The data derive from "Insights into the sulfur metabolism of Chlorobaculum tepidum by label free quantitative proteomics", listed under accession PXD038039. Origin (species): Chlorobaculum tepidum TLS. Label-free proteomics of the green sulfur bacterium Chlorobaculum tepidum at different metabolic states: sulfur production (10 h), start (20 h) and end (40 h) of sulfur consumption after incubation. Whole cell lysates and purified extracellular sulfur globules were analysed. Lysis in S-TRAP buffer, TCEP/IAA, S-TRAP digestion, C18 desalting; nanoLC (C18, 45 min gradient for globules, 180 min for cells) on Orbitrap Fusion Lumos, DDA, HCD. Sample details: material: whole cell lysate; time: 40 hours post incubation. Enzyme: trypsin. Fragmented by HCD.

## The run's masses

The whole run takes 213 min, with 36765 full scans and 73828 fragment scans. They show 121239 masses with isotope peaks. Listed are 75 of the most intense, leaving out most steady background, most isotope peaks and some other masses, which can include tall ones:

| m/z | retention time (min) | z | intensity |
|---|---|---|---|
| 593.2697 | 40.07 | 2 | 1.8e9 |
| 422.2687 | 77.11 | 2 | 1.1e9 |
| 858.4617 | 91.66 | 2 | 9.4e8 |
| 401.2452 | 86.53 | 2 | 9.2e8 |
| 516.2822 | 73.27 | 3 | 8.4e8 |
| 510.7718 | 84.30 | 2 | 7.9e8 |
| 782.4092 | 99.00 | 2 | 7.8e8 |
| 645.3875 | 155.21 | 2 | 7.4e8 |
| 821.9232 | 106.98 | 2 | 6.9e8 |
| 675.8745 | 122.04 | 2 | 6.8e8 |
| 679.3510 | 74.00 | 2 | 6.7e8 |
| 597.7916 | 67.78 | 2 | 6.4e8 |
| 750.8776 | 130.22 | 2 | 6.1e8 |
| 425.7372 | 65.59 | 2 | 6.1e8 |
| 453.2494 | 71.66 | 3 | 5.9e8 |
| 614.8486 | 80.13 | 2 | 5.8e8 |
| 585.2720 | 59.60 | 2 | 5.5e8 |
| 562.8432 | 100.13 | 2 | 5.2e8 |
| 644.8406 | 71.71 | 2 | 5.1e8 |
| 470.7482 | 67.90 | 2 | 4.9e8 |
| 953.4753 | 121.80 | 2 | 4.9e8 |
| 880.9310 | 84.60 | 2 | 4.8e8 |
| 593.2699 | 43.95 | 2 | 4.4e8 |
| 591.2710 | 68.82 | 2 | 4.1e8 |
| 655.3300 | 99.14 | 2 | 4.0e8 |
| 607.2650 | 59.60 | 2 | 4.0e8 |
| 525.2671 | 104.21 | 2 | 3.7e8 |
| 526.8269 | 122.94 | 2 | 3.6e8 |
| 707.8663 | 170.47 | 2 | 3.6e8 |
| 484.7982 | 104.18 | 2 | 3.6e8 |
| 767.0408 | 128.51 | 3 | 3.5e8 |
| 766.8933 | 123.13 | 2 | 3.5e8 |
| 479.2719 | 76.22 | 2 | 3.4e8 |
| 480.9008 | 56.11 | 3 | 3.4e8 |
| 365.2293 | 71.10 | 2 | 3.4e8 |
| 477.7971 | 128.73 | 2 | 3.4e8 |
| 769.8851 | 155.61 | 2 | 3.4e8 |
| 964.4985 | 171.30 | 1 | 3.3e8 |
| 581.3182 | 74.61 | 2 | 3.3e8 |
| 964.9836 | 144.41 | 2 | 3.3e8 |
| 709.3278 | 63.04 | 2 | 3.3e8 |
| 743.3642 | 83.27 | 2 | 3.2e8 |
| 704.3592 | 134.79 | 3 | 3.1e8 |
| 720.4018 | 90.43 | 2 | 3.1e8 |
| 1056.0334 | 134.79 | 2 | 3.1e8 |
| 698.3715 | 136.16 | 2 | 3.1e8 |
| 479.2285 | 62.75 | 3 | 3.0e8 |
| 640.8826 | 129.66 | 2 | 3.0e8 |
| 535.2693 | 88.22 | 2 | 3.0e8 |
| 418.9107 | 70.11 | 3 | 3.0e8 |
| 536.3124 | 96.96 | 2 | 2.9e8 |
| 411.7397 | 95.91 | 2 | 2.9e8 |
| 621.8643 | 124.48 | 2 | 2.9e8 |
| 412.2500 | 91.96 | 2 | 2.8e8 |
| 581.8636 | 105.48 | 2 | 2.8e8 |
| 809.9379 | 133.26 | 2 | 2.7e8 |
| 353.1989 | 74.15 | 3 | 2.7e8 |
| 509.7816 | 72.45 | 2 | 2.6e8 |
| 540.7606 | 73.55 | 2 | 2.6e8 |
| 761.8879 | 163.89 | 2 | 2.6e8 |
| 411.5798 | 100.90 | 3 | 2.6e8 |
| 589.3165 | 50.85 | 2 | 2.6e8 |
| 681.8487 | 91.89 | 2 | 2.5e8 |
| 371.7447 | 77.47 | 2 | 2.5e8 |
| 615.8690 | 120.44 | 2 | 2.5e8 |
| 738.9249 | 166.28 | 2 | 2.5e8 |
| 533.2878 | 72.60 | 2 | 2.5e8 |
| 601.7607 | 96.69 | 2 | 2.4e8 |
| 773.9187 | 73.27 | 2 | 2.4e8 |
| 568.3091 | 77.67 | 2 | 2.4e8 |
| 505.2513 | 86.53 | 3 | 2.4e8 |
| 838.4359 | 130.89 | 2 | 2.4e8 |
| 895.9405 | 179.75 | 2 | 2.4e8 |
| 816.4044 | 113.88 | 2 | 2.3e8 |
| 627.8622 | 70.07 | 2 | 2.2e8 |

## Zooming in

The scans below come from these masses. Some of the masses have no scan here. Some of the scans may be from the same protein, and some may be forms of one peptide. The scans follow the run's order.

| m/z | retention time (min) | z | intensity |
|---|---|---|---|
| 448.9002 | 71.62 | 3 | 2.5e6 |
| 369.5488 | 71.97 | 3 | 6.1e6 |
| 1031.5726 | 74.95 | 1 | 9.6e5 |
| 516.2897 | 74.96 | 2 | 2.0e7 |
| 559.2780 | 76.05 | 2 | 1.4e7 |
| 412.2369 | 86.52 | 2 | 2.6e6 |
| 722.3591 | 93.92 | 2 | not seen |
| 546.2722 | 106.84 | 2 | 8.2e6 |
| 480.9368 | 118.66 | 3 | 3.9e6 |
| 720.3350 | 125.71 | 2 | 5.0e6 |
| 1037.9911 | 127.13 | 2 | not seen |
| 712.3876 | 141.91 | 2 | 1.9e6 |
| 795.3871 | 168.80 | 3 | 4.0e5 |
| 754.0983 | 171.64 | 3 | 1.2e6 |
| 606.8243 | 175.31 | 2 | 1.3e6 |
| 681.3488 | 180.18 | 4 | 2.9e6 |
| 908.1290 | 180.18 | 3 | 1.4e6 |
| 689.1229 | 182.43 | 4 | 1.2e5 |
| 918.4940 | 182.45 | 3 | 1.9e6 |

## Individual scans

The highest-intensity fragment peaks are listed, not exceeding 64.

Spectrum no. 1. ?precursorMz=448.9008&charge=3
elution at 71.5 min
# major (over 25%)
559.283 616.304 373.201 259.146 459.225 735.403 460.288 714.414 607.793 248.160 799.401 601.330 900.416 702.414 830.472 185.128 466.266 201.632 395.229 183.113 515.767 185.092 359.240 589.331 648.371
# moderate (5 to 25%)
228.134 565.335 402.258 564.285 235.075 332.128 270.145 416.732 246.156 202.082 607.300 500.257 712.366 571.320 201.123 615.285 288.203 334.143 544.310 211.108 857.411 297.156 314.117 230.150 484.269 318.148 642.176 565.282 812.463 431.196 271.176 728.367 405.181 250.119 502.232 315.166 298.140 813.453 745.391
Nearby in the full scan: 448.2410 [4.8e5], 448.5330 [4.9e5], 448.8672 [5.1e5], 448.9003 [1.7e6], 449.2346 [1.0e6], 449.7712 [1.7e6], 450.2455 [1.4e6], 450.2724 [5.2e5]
Likeliest peptide: INSLGDLDDRAR
P(correct): 0.99
Protein: Histidine--tRNA ligase (hisS, Q8KFT6)
Fragment annotation:
* 183.113 = internal SL-H2O
* 201.123 = internal SL
* 201.632 = y3 2+
* 202.082 = internal NS
* 211.108 = b2-NH3
* 228.134 = b2
* 246.156 = y2
* 259.146 = y4 2+
* 297.156 = b3-H2O
* 298.140 = b3-NH3
* 315.166 = b3
* 373.201 = y6 2+
* 402.258 = y3
* 459.225 = y8 2+
* 500.257 = y4-NH3
* 515.767 = y9 2+
* 559.283 = y10 2+
* 607.300 = y11-H2O 2+
* 607.793 = y11-NH3 2+
* 615.285 = y5-NH3
* 616.304 = y11 2+
* 728.367 = y6-NH3
* 745.391 = y6
* 900.416 = y8-NH3

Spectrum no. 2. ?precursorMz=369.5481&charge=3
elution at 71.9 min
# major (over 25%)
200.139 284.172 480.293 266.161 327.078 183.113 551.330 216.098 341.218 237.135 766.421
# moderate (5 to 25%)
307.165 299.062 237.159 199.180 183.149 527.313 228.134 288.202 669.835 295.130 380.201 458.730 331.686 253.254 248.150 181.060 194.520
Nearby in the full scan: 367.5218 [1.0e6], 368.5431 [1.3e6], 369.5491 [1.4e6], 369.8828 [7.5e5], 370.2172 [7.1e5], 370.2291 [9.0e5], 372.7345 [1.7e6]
Likeliest peptide: NLLSQAPVHK
P(correct): 0.99
Protein: Histidine--tRNA ligase (hisS, Q8KFT6)
Fragment annotation:
* 200.139 = a2
* 216.098 = internal SQ
* 228.134 = b2
* 237.135 = internal VH
* 266.161 = y2-H2O
* 284.172 = y2
* 331.686 = y6-NH3 2+
* 341.218 = b3
* 480.293 = y4
* 551.330 = y5
* 766.421 = y7

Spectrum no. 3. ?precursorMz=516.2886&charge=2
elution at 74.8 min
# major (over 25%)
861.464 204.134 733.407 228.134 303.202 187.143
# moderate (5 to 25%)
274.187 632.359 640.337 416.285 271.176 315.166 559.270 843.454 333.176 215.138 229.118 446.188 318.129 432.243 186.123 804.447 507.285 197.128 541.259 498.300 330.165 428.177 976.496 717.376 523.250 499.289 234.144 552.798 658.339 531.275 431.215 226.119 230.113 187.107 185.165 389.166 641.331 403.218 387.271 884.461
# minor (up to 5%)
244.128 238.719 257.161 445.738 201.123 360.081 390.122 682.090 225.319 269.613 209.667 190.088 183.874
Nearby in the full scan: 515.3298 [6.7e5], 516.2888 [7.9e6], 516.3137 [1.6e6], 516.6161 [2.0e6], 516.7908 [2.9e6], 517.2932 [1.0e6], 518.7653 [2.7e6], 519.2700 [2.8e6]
Likeliest peptide: GIGATTDIVGK
P(correct): 0.99
Protein: Histidine--tRNA ligase (hisS, Q8KFT6)
Fragment annotation:
* 186.123 = y2-H2O
* 187.107 = y2-NH3
* 201.123 = internal DI-CO
* 204.134 = y2
* 228.134 = b3
* 229.118 = internal DI
* 230.113 = internal GAT
* 303.202 = y3
* 318.129 = internal TTD
* 330.165 = internal TDI
* 389.166 = internal ATTD
* 416.285 = y4
* 431.215 = internal TTDI
* 507.285 = prec-H2O 2+
* 632.359 = y6
* 733.407 = y7
* 804.447 = y8
* 843.454 = y9-H2O
* 861.464 = y9

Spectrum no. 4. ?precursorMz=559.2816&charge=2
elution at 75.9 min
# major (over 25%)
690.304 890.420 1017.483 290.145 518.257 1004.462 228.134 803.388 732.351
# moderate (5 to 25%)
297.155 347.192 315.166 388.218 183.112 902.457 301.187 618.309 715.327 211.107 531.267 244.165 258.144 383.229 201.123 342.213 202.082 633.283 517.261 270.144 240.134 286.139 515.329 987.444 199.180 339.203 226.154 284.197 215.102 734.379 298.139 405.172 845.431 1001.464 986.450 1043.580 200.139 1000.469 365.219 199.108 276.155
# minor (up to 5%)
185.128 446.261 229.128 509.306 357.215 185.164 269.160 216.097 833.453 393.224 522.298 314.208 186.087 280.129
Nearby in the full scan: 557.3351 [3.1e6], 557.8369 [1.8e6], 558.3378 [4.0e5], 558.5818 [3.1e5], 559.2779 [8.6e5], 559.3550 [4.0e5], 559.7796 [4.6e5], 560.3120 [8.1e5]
Against scan 1, the neutral mass is about 227.13 Da lighter. Shared peaks include that scan's b2 and b3. Shifted by that mass: that scan's y6 to 518.257 (y4 here).
Likeliest peptide: INSLGDLDDR
P(correct): 0.90
Protein: Histidine--tRNA ligase (hisS, Q8KFT6)
Fragment annotation:
* 183.112 = internal SL-H2O
* 200.139 = a2
* 201.123 = internal SL
* 202.082 = internal NS
* 211.107 = b2-NH3
* 228.134 = b2
* 240.134 = internal SLG-H2O
* 258.144 = internal SLG
* 286.139 = internal LGD
* 290.145 = y2
* 297.155 = b3-H2O
* 298.139 = b3-NH3
* 315.166 = b3
* 405.172 = y3
* 518.257 = y4
* 633.283 = y5
* 690.304 = y6
* 803.388 = y7
* 890.420 = y8
* 986.450 = y9-H2O
* 987.444 = y9-NH3
* 1004.462 = y9

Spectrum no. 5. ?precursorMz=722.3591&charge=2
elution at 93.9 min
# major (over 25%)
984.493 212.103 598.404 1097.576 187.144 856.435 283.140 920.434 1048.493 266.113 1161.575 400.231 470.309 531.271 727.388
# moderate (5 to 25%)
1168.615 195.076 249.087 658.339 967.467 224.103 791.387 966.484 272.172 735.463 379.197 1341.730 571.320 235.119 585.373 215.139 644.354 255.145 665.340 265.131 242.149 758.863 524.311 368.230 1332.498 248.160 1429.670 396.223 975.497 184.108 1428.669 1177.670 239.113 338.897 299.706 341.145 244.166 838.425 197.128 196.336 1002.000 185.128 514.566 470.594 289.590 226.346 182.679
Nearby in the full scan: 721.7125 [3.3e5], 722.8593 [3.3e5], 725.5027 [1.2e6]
Likeliest peptide: NPALQEM[Oxidation]IMGAPR
P(correct): 0.99
Protein: Histidine--tRNA ligase (hisS, Q8KFT6)
Fragment annotation:
* 184.108 = a2
* 195.076 = b2-NH3
* 212.103 = b2
* 255.145 = a3
* 265.131 = b3-H2O
* 266.113 = b3-NH3
* 272.172 = y2
* 283.140 = b3
* 368.230 = a4
* 379.197 = b4-NH3
* 396.223 = b4
* 400.231 = y4
* 531.271 = y5
* 644.354 = y6
* 665.340 = y12 2+
* 727.388 = y7-CH4SO
* 791.387 = y7
* 856.435 = y8-CH4SO
* 920.434 = y8
* 984.493 = y9-CH4SO
* 1048.493 = y9
* 1097.576 = y10-CH4SO
* 1161.575 = y10
* 1168.615 = y11-CH4SO

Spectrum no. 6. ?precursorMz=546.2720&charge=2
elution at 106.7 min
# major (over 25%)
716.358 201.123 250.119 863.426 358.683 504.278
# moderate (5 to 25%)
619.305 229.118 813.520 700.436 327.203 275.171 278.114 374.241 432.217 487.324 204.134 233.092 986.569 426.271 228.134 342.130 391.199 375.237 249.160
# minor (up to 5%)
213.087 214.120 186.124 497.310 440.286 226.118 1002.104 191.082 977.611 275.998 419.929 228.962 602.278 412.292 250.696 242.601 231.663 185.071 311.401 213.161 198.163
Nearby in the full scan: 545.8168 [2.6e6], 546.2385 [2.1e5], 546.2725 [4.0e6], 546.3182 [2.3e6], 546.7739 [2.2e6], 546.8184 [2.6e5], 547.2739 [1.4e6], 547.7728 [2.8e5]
Likeliest peptide: DIFPDEISR
P(correct): 0.99
Protein: Histidine--tRNA ligase (hisS, Q8KFT6)
Fragment annotation:
* 201.123 = a2
* 213.087 = internal PD
* 229.118 = b2
* 342.130 = internal PDE
* 358.683 = y6 2+
* 375.237 = y3
* 432.217 = y7 2+
* 504.278 = y4
* 602.278 = y5-NH3
* 619.305 = y5
* 716.358 = y6
* 863.426 = y7
Probably mixed in: NYINVIVAGK (2+), giving y2 204.134, y3 275.171, b2 278.114, y4 374.241, b3 391.199, y5 487.324, y7 700.436, y8 813.520

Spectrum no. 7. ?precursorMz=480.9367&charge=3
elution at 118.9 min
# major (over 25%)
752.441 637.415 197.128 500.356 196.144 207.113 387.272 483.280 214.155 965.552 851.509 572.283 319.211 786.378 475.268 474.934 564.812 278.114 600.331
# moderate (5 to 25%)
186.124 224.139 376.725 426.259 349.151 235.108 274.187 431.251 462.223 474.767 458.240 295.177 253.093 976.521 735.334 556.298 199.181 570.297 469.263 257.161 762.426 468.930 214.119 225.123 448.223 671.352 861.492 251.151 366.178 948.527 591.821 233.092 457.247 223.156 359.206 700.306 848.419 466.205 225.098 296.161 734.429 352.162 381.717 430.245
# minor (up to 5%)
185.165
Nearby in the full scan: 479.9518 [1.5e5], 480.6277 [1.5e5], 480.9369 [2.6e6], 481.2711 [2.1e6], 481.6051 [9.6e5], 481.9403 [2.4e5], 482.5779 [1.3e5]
Likeliest peptide: QIAYNVDHLLVR
P(correct): 0.99
Protein: Histidine--tRNA ligase (hisS, Q8KFT6)
Fragment annotation:
* 186.124 = internal NV-CO
* 207.113 = internal AY-CO
* 214.119 = internal NV
* 214.155 = a2
* 223.156 = internal HL-CO
* 224.139 = b2-H2O
* 225.098 = internal DH-CO
* 225.123 = b2-NH3
* 235.108 = internal AY
* 251.151 = internal HL
* 253.093 = internal DH
* 257.161 = y2-NH3
* 274.187 = y2
* 278.114 = internal YN
* 295.177 = b3-H2O
* 296.161 = b3-NH3
* 319.211 = y5 2+
* 349.151 = internal AYN
* 352.162 = internal VDH
* 366.178 = internal DHL
* 376.725 = y6 2+
* 387.272 = y3
* 426.259 = y7 2+
* 458.240 = b4-H2O
* 462.223 = b8-H2O 2+
* 466.205 = internal NVDH
* 474.767 = y8-NH3 2+
* 474.934 = prec-H2O 3+
* 475.268 = prec-H2O 3+ M+1
* 483.280 = y8 2+
* 500.356 = y4
* 556.298 = y9-NH3 2+
* 564.812 = y9 2+
* 572.283 = b5-H2O
* 591.821 = y10-NH3 2+
* 600.331 = y10 2+
* 637.415 = y5
* 671.352 = b6-H2O
* 734.429 = y6-H2O
* 752.441 = y6
* 786.378 = b7-H2O
* 851.509 = y7
* 948.527 = y8-NH3
* 965.552 = y8

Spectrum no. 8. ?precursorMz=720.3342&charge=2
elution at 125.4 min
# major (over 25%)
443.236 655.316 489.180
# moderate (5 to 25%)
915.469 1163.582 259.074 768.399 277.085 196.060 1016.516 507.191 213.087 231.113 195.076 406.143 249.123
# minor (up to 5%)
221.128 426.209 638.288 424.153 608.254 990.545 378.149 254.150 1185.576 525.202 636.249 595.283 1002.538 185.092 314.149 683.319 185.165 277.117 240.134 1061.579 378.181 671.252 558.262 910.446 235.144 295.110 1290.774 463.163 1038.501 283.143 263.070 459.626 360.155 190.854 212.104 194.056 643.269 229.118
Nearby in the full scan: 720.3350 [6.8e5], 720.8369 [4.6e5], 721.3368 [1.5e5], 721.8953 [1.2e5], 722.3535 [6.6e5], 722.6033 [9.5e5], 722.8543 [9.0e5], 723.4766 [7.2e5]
Likeliest peptide: EM[Oxidation]FTFLPDPNGR
P(correct): 0.99
Protein: Histidine--tRNA ligase (hisS, Q8KFT6)
Fragment annotation:
* 212.104 = internal PN
* 213.087 = b2-CH4SO
* 221.128 = internal FT-CO
* 231.113 = internal FT-H2O
* 249.123 = internal FT
* 259.074 = b2-H2O
* 277.085 = b2
* 295.110 = internal M[Oxidation]F
* 360.155 = b3-CH4SO
* 406.143 = b3-H2O
* 424.153 = b3
* 426.209 = y4-NH3
* 443.236 = y4
* 507.191 = b4-H2O
* 525.202 = b4
* 558.262 = y5
* 638.288 = y6-NH3
* 655.316 = y6
* 768.399 = y7
* 915.469 = y8
* 1016.516 = y9
* 1163.582 = y10

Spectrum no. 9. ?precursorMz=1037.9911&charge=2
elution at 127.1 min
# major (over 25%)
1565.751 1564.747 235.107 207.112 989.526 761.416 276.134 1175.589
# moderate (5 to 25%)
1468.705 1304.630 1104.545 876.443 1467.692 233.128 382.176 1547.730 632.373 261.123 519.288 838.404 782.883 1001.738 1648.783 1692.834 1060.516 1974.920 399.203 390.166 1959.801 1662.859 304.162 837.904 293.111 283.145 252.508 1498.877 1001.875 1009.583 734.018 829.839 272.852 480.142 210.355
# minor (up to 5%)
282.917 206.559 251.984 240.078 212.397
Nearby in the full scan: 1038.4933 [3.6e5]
Likeliest peptide: AYFQPYEADLDELSKER isolated at M+1
P(correct): 0.99
Protein: Histidine--tRNA ligase (hisS, Q8KFT6)
Fragment annotation:
* 207.112 = a2
* 233.128 = internal PY-CO
* 235.107 = b2
* 261.123 = internal PY
* 276.134 = internal FQ
* 293.111 = internal YE
* 304.162 = y2
* 382.176 = b3
* 390.166 = internal PYE
* 519.288 = y4
* 632.373 = y5
* 761.416 = y6
* 782.883 = y13 2+
* 837.904 = y14-H2O 2+
* 838.404 = y14-H2O 2+ M+1
* 876.443 = y7
* 989.526 = y8
* 1104.545 = y9
* 1175.589 = y10
* 1304.630 = y11
* 1467.692 = y12
* 1468.705 = y12 M+1
* 1547.730 = y13-NH3
* 1564.747 = y13
* 1565.751 = y13 M+1

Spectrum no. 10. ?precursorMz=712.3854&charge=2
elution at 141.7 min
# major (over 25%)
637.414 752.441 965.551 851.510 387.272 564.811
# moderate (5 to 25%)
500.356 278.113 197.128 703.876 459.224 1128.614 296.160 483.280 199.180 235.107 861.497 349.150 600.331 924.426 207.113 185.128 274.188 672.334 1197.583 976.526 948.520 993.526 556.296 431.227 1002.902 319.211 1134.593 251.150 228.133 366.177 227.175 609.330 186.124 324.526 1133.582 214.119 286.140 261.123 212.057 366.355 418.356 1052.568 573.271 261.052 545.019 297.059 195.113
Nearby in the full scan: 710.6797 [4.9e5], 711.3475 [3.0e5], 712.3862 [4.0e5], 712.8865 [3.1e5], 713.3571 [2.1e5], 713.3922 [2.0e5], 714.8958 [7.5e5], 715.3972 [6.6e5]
Relative to scan 7, the neutral mass is about 17.03 Da lighter. The peaks in common include that scan's y4, y5, y6, y7, y8, y8 2+, y9 2+ and y10 2+.
Likeliest peptide: [Gln->pyro-Glu]-QIAYNVDHLLVR
P(correct): 0.99
Protein: Histidine--tRNA ligase (hisS, Q8KFT6)
Fragment annotation:
* 185.128 = internal IA
* 186.124 = internal NV-CO
* 197.128 = a2
* 199.180 = internal LL-CO
* 207.113 = b2-H2O
* 214.119 = internal NV
* 227.175 = internal LL
* 235.107 = internal AY
* 251.150 = internal HL
* 274.188 = y2
* 278.113 = internal YN
* 296.160 = b3
* 349.150 = internal AYN
* 366.177 = internal DHL
* 387.272 = y3
* 431.227 = a4
* 459.224 = b4
* 483.280 = y8 2+
* 500.356 = y4
* 556.296 = y9-NH3 2+
* 564.811 = y9 2+
* 573.271 = b5
* 600.331 = y10 2+
* 637.414 = y5
* 672.334 = b6
* 703.876 = prec-NH3 2+
* 752.441 = y6
* 851.510 = y7
* 924.426 = b8
* 948.520 = y8-NH3
* 965.551 = y8
* 1128.614 = y9

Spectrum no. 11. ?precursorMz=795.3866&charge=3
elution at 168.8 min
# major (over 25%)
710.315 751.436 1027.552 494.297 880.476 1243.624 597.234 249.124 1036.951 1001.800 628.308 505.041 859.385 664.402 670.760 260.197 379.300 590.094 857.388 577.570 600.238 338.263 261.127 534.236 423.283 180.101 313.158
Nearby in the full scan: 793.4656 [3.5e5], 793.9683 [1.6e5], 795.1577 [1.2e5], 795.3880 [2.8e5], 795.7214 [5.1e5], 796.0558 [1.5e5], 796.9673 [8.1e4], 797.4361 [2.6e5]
Likeliest peptide: M[Oxidation]GSAYALFVGQSEFESGIYALK
P(correct): 0.90
Protein: Histidine--tRNA ligase (hisS, Q8KFT6)
Fragment annotation:
* 260.197 = y2
* 494.297 = y4
* 597.234 = b6
* 664.402 = y6
* 710.315 = b7
* 751.436 = y7
* 857.388 = b8
* 880.476 = y8
* 1027.552 = y9
* 1243.624 = y11

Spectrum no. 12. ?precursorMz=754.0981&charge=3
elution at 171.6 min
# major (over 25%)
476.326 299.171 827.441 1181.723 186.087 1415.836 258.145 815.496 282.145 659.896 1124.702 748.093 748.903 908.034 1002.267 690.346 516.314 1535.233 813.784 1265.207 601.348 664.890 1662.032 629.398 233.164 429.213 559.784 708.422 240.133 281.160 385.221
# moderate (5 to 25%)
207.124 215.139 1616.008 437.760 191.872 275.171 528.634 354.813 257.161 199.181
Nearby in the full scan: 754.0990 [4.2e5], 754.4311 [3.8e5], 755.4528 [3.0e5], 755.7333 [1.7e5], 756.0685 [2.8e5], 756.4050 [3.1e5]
Likeliest peptide: QGLFATLNPHGPLVSVIIQQK
P(correct): 0.99
Protein: Histidine--tRNA ligase (hisS, Q8KFT6)
Fragment annotation:
* 186.087 = b2
* 215.139 = internal TL
* 257.161 = y2-H2O
* 258.145 = y2-NH3
* 275.171 = y2
* 281.160 = b3-H2O
* 282.145 = b3-NH3
* 299.171 = b3
* 385.221 = y3-H2O
* 429.213 = b4-NH3
* 516.314 = y4
* 559.784 = b11-H2O 2+
* 601.348 = internal PHGPLV
* 629.398 = y5
* 659.896 = y12 2+
* 708.422 = y13 2+
* 748.093 = prec-H2O 3+
* 815.496 = y7
* 827.441 = b8-H2O
* 908.034 = y17 2+
* 1124.702 = y10
* 1181.723 = y11
* 1415.836 = y13

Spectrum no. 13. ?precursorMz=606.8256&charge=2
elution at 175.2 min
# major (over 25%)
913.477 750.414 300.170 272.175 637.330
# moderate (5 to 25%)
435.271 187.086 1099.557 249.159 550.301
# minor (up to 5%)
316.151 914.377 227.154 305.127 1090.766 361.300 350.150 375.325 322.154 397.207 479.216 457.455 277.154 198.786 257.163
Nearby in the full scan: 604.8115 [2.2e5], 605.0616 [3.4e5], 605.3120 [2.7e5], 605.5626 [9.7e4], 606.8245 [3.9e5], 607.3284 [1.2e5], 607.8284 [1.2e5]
Likeliest peptide: LWYISDLFR
P(correct): 0.99
Protein: Histidine--tRNA ligase (hisS, Q8KFT6)
Fragment annotation:
* 249.159 = internal YI-CO
* 272.175 = a2
* 277.154 = internal YI
* 300.170 = b2
* 316.151 = internal ISD
* 322.154 = internal WY-CO
* 350.150 = internal WY
* 435.271 = y3
* 479.216 = internal YISD
* 550.301 = y4
* 637.330 = y5
* 750.414 = y6
* 913.477 = y7
* 1099.557 = y8

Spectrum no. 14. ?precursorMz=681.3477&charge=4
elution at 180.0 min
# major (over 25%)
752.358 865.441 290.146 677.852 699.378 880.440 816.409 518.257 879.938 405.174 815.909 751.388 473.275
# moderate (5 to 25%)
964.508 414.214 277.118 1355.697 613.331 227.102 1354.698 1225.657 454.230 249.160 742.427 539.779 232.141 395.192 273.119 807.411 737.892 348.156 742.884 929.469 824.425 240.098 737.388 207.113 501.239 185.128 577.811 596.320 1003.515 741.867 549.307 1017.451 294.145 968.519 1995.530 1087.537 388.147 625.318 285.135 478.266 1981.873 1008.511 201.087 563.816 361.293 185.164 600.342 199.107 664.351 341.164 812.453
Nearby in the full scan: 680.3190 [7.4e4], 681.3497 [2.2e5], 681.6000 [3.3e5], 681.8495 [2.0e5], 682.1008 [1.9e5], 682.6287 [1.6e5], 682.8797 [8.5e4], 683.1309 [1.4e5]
Likeliest peptide: LYHSLKPESVAEFEQVLAYLDDR
P(correct): 0.99
Protein: Histidine--tRNA ligase (hisS, Q8KFT6)
Fragment annotation:
* 185.128 = internal LA
* 199.107 = internal PE-CO
* 201.087 = internal AE
* 227.102 = internal PE
* 249.160 = a2
* 273.119 = y2-NH3
* 277.118 = internal EF
* 290.146 = y2
* 341.164 = y5 2+
* 348.156 = internal AEF
* 388.147 = y3-NH3
* 405.174 = y3
* 414.214 = b3
* 518.257 = y4
* 577.811 = b10 2+
* 596.320 = b5-H2O
* 613.331 = b11 2+
* 677.852 = b12 2+
* 742.427 = b6
* 751.388 = b13 2+
* 752.358 = y6
* 815.909 = b14 2+
* 816.409 = b14 2+ M+1
* 865.441 = y7
* 879.938 = b15 2+
* 880.440 = b15 2+ M+1
* 929.469 = b16 2+
* 964.508 = y8
* 968.519 = b8
* 1225.657 = b11
* 1354.698 = b12
* 1355.697 = b12 M+1

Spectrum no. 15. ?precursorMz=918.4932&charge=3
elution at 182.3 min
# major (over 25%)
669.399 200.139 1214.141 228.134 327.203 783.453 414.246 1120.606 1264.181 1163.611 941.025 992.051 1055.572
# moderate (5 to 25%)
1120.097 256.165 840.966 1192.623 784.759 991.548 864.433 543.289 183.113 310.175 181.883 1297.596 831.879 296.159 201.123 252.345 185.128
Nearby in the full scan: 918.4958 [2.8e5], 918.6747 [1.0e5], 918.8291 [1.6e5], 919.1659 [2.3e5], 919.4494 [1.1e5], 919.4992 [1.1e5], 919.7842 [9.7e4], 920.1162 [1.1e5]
Likeliest peptide: NLVTSEQTSLDLDAIIEVLREPAAR
P(correct): 0.99
Protein: Histidine--tRNA ligase (hisS, Q8KFT6)
Fragment annotation:
* 183.113 = internal VT-H2O
* 185.128 = internal AI
* 200.139 = a2
* 201.123 = internal VT
* 228.134 = b2
* 310.175 = b3-NH3
* 327.203 = b3
* 414.246 = y4
* 543.289 = y5
* 669.399 = y12 2+
* 783.453 = y14 2+
* 840.966 = y15 2+
* 941.025 = y17 2+
* 991.548 = y18 2+
* 992.051 = y18 2+ M+1
* 1055.572 = y19 2+
* 1120.097 = y20 2+
* 1120.606 = y20 2+ M+1
* 1163.611 = y21 2+
* 1214.141 = y22 2+

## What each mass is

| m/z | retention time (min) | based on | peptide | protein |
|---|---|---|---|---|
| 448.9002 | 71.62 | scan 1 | INSLGDLDDRAR | hisS |
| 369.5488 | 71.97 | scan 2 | NLLSQAPVHK | hisS |
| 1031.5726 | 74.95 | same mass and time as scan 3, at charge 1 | GIGATTDIVGK | hisS |
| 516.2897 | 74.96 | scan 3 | GIGATTDIVGK | hisS |
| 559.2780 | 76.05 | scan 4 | INSLGDLDDR | hisS |
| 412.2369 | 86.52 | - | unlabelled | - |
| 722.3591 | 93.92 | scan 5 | NPALQEM[Oxidation]IMGAPR | hisS |
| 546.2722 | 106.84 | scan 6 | DIFPDEISR | hisS |
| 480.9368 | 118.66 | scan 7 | QIAYNVDHLLVR | hisS |
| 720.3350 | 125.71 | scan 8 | EM[Oxidation]FTFLPDPNGR | hisS |
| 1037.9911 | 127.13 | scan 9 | AYFQPYEADLDELSKER isolated at M+1 | hisS |
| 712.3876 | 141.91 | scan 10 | [Gln->pyro-Glu]-QIAYNVDHLLVR | hisS |
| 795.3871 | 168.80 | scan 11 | M[Oxidation]GSAYALFVGQSEFESGIYALK | hisS |
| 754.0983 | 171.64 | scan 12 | QGLFATLNPHGPLVSVIIQQK | hisS |
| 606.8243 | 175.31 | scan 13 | LWYISDLFR | hisS |
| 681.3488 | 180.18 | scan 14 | LYHSLKPESVAEFEQVLAYLDDR | hisS |
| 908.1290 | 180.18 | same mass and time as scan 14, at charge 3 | LYHSLKPESVAEFEQVLAYLDDR | hisS |
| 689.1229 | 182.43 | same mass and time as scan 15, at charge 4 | NLVTSEQTSLDLDAIIEVLREPAAR | hisS |
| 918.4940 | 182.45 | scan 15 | NLVTSEQTSLDLDAIIEVLREPAAR | hisS |

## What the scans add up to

- Scans 1, 2, 3, 4, 5, 6, 7, 8, 9, 10, 11, 12, 13, 14 and 15: 14 peptides of Histidine--tRNA ligase (hisS, Q8KFT6). These scans cover residues 12-20, 54-76, 96-114, 165-176, 183-199, 212-259, 320-340 and 379-425 of its 430 residues.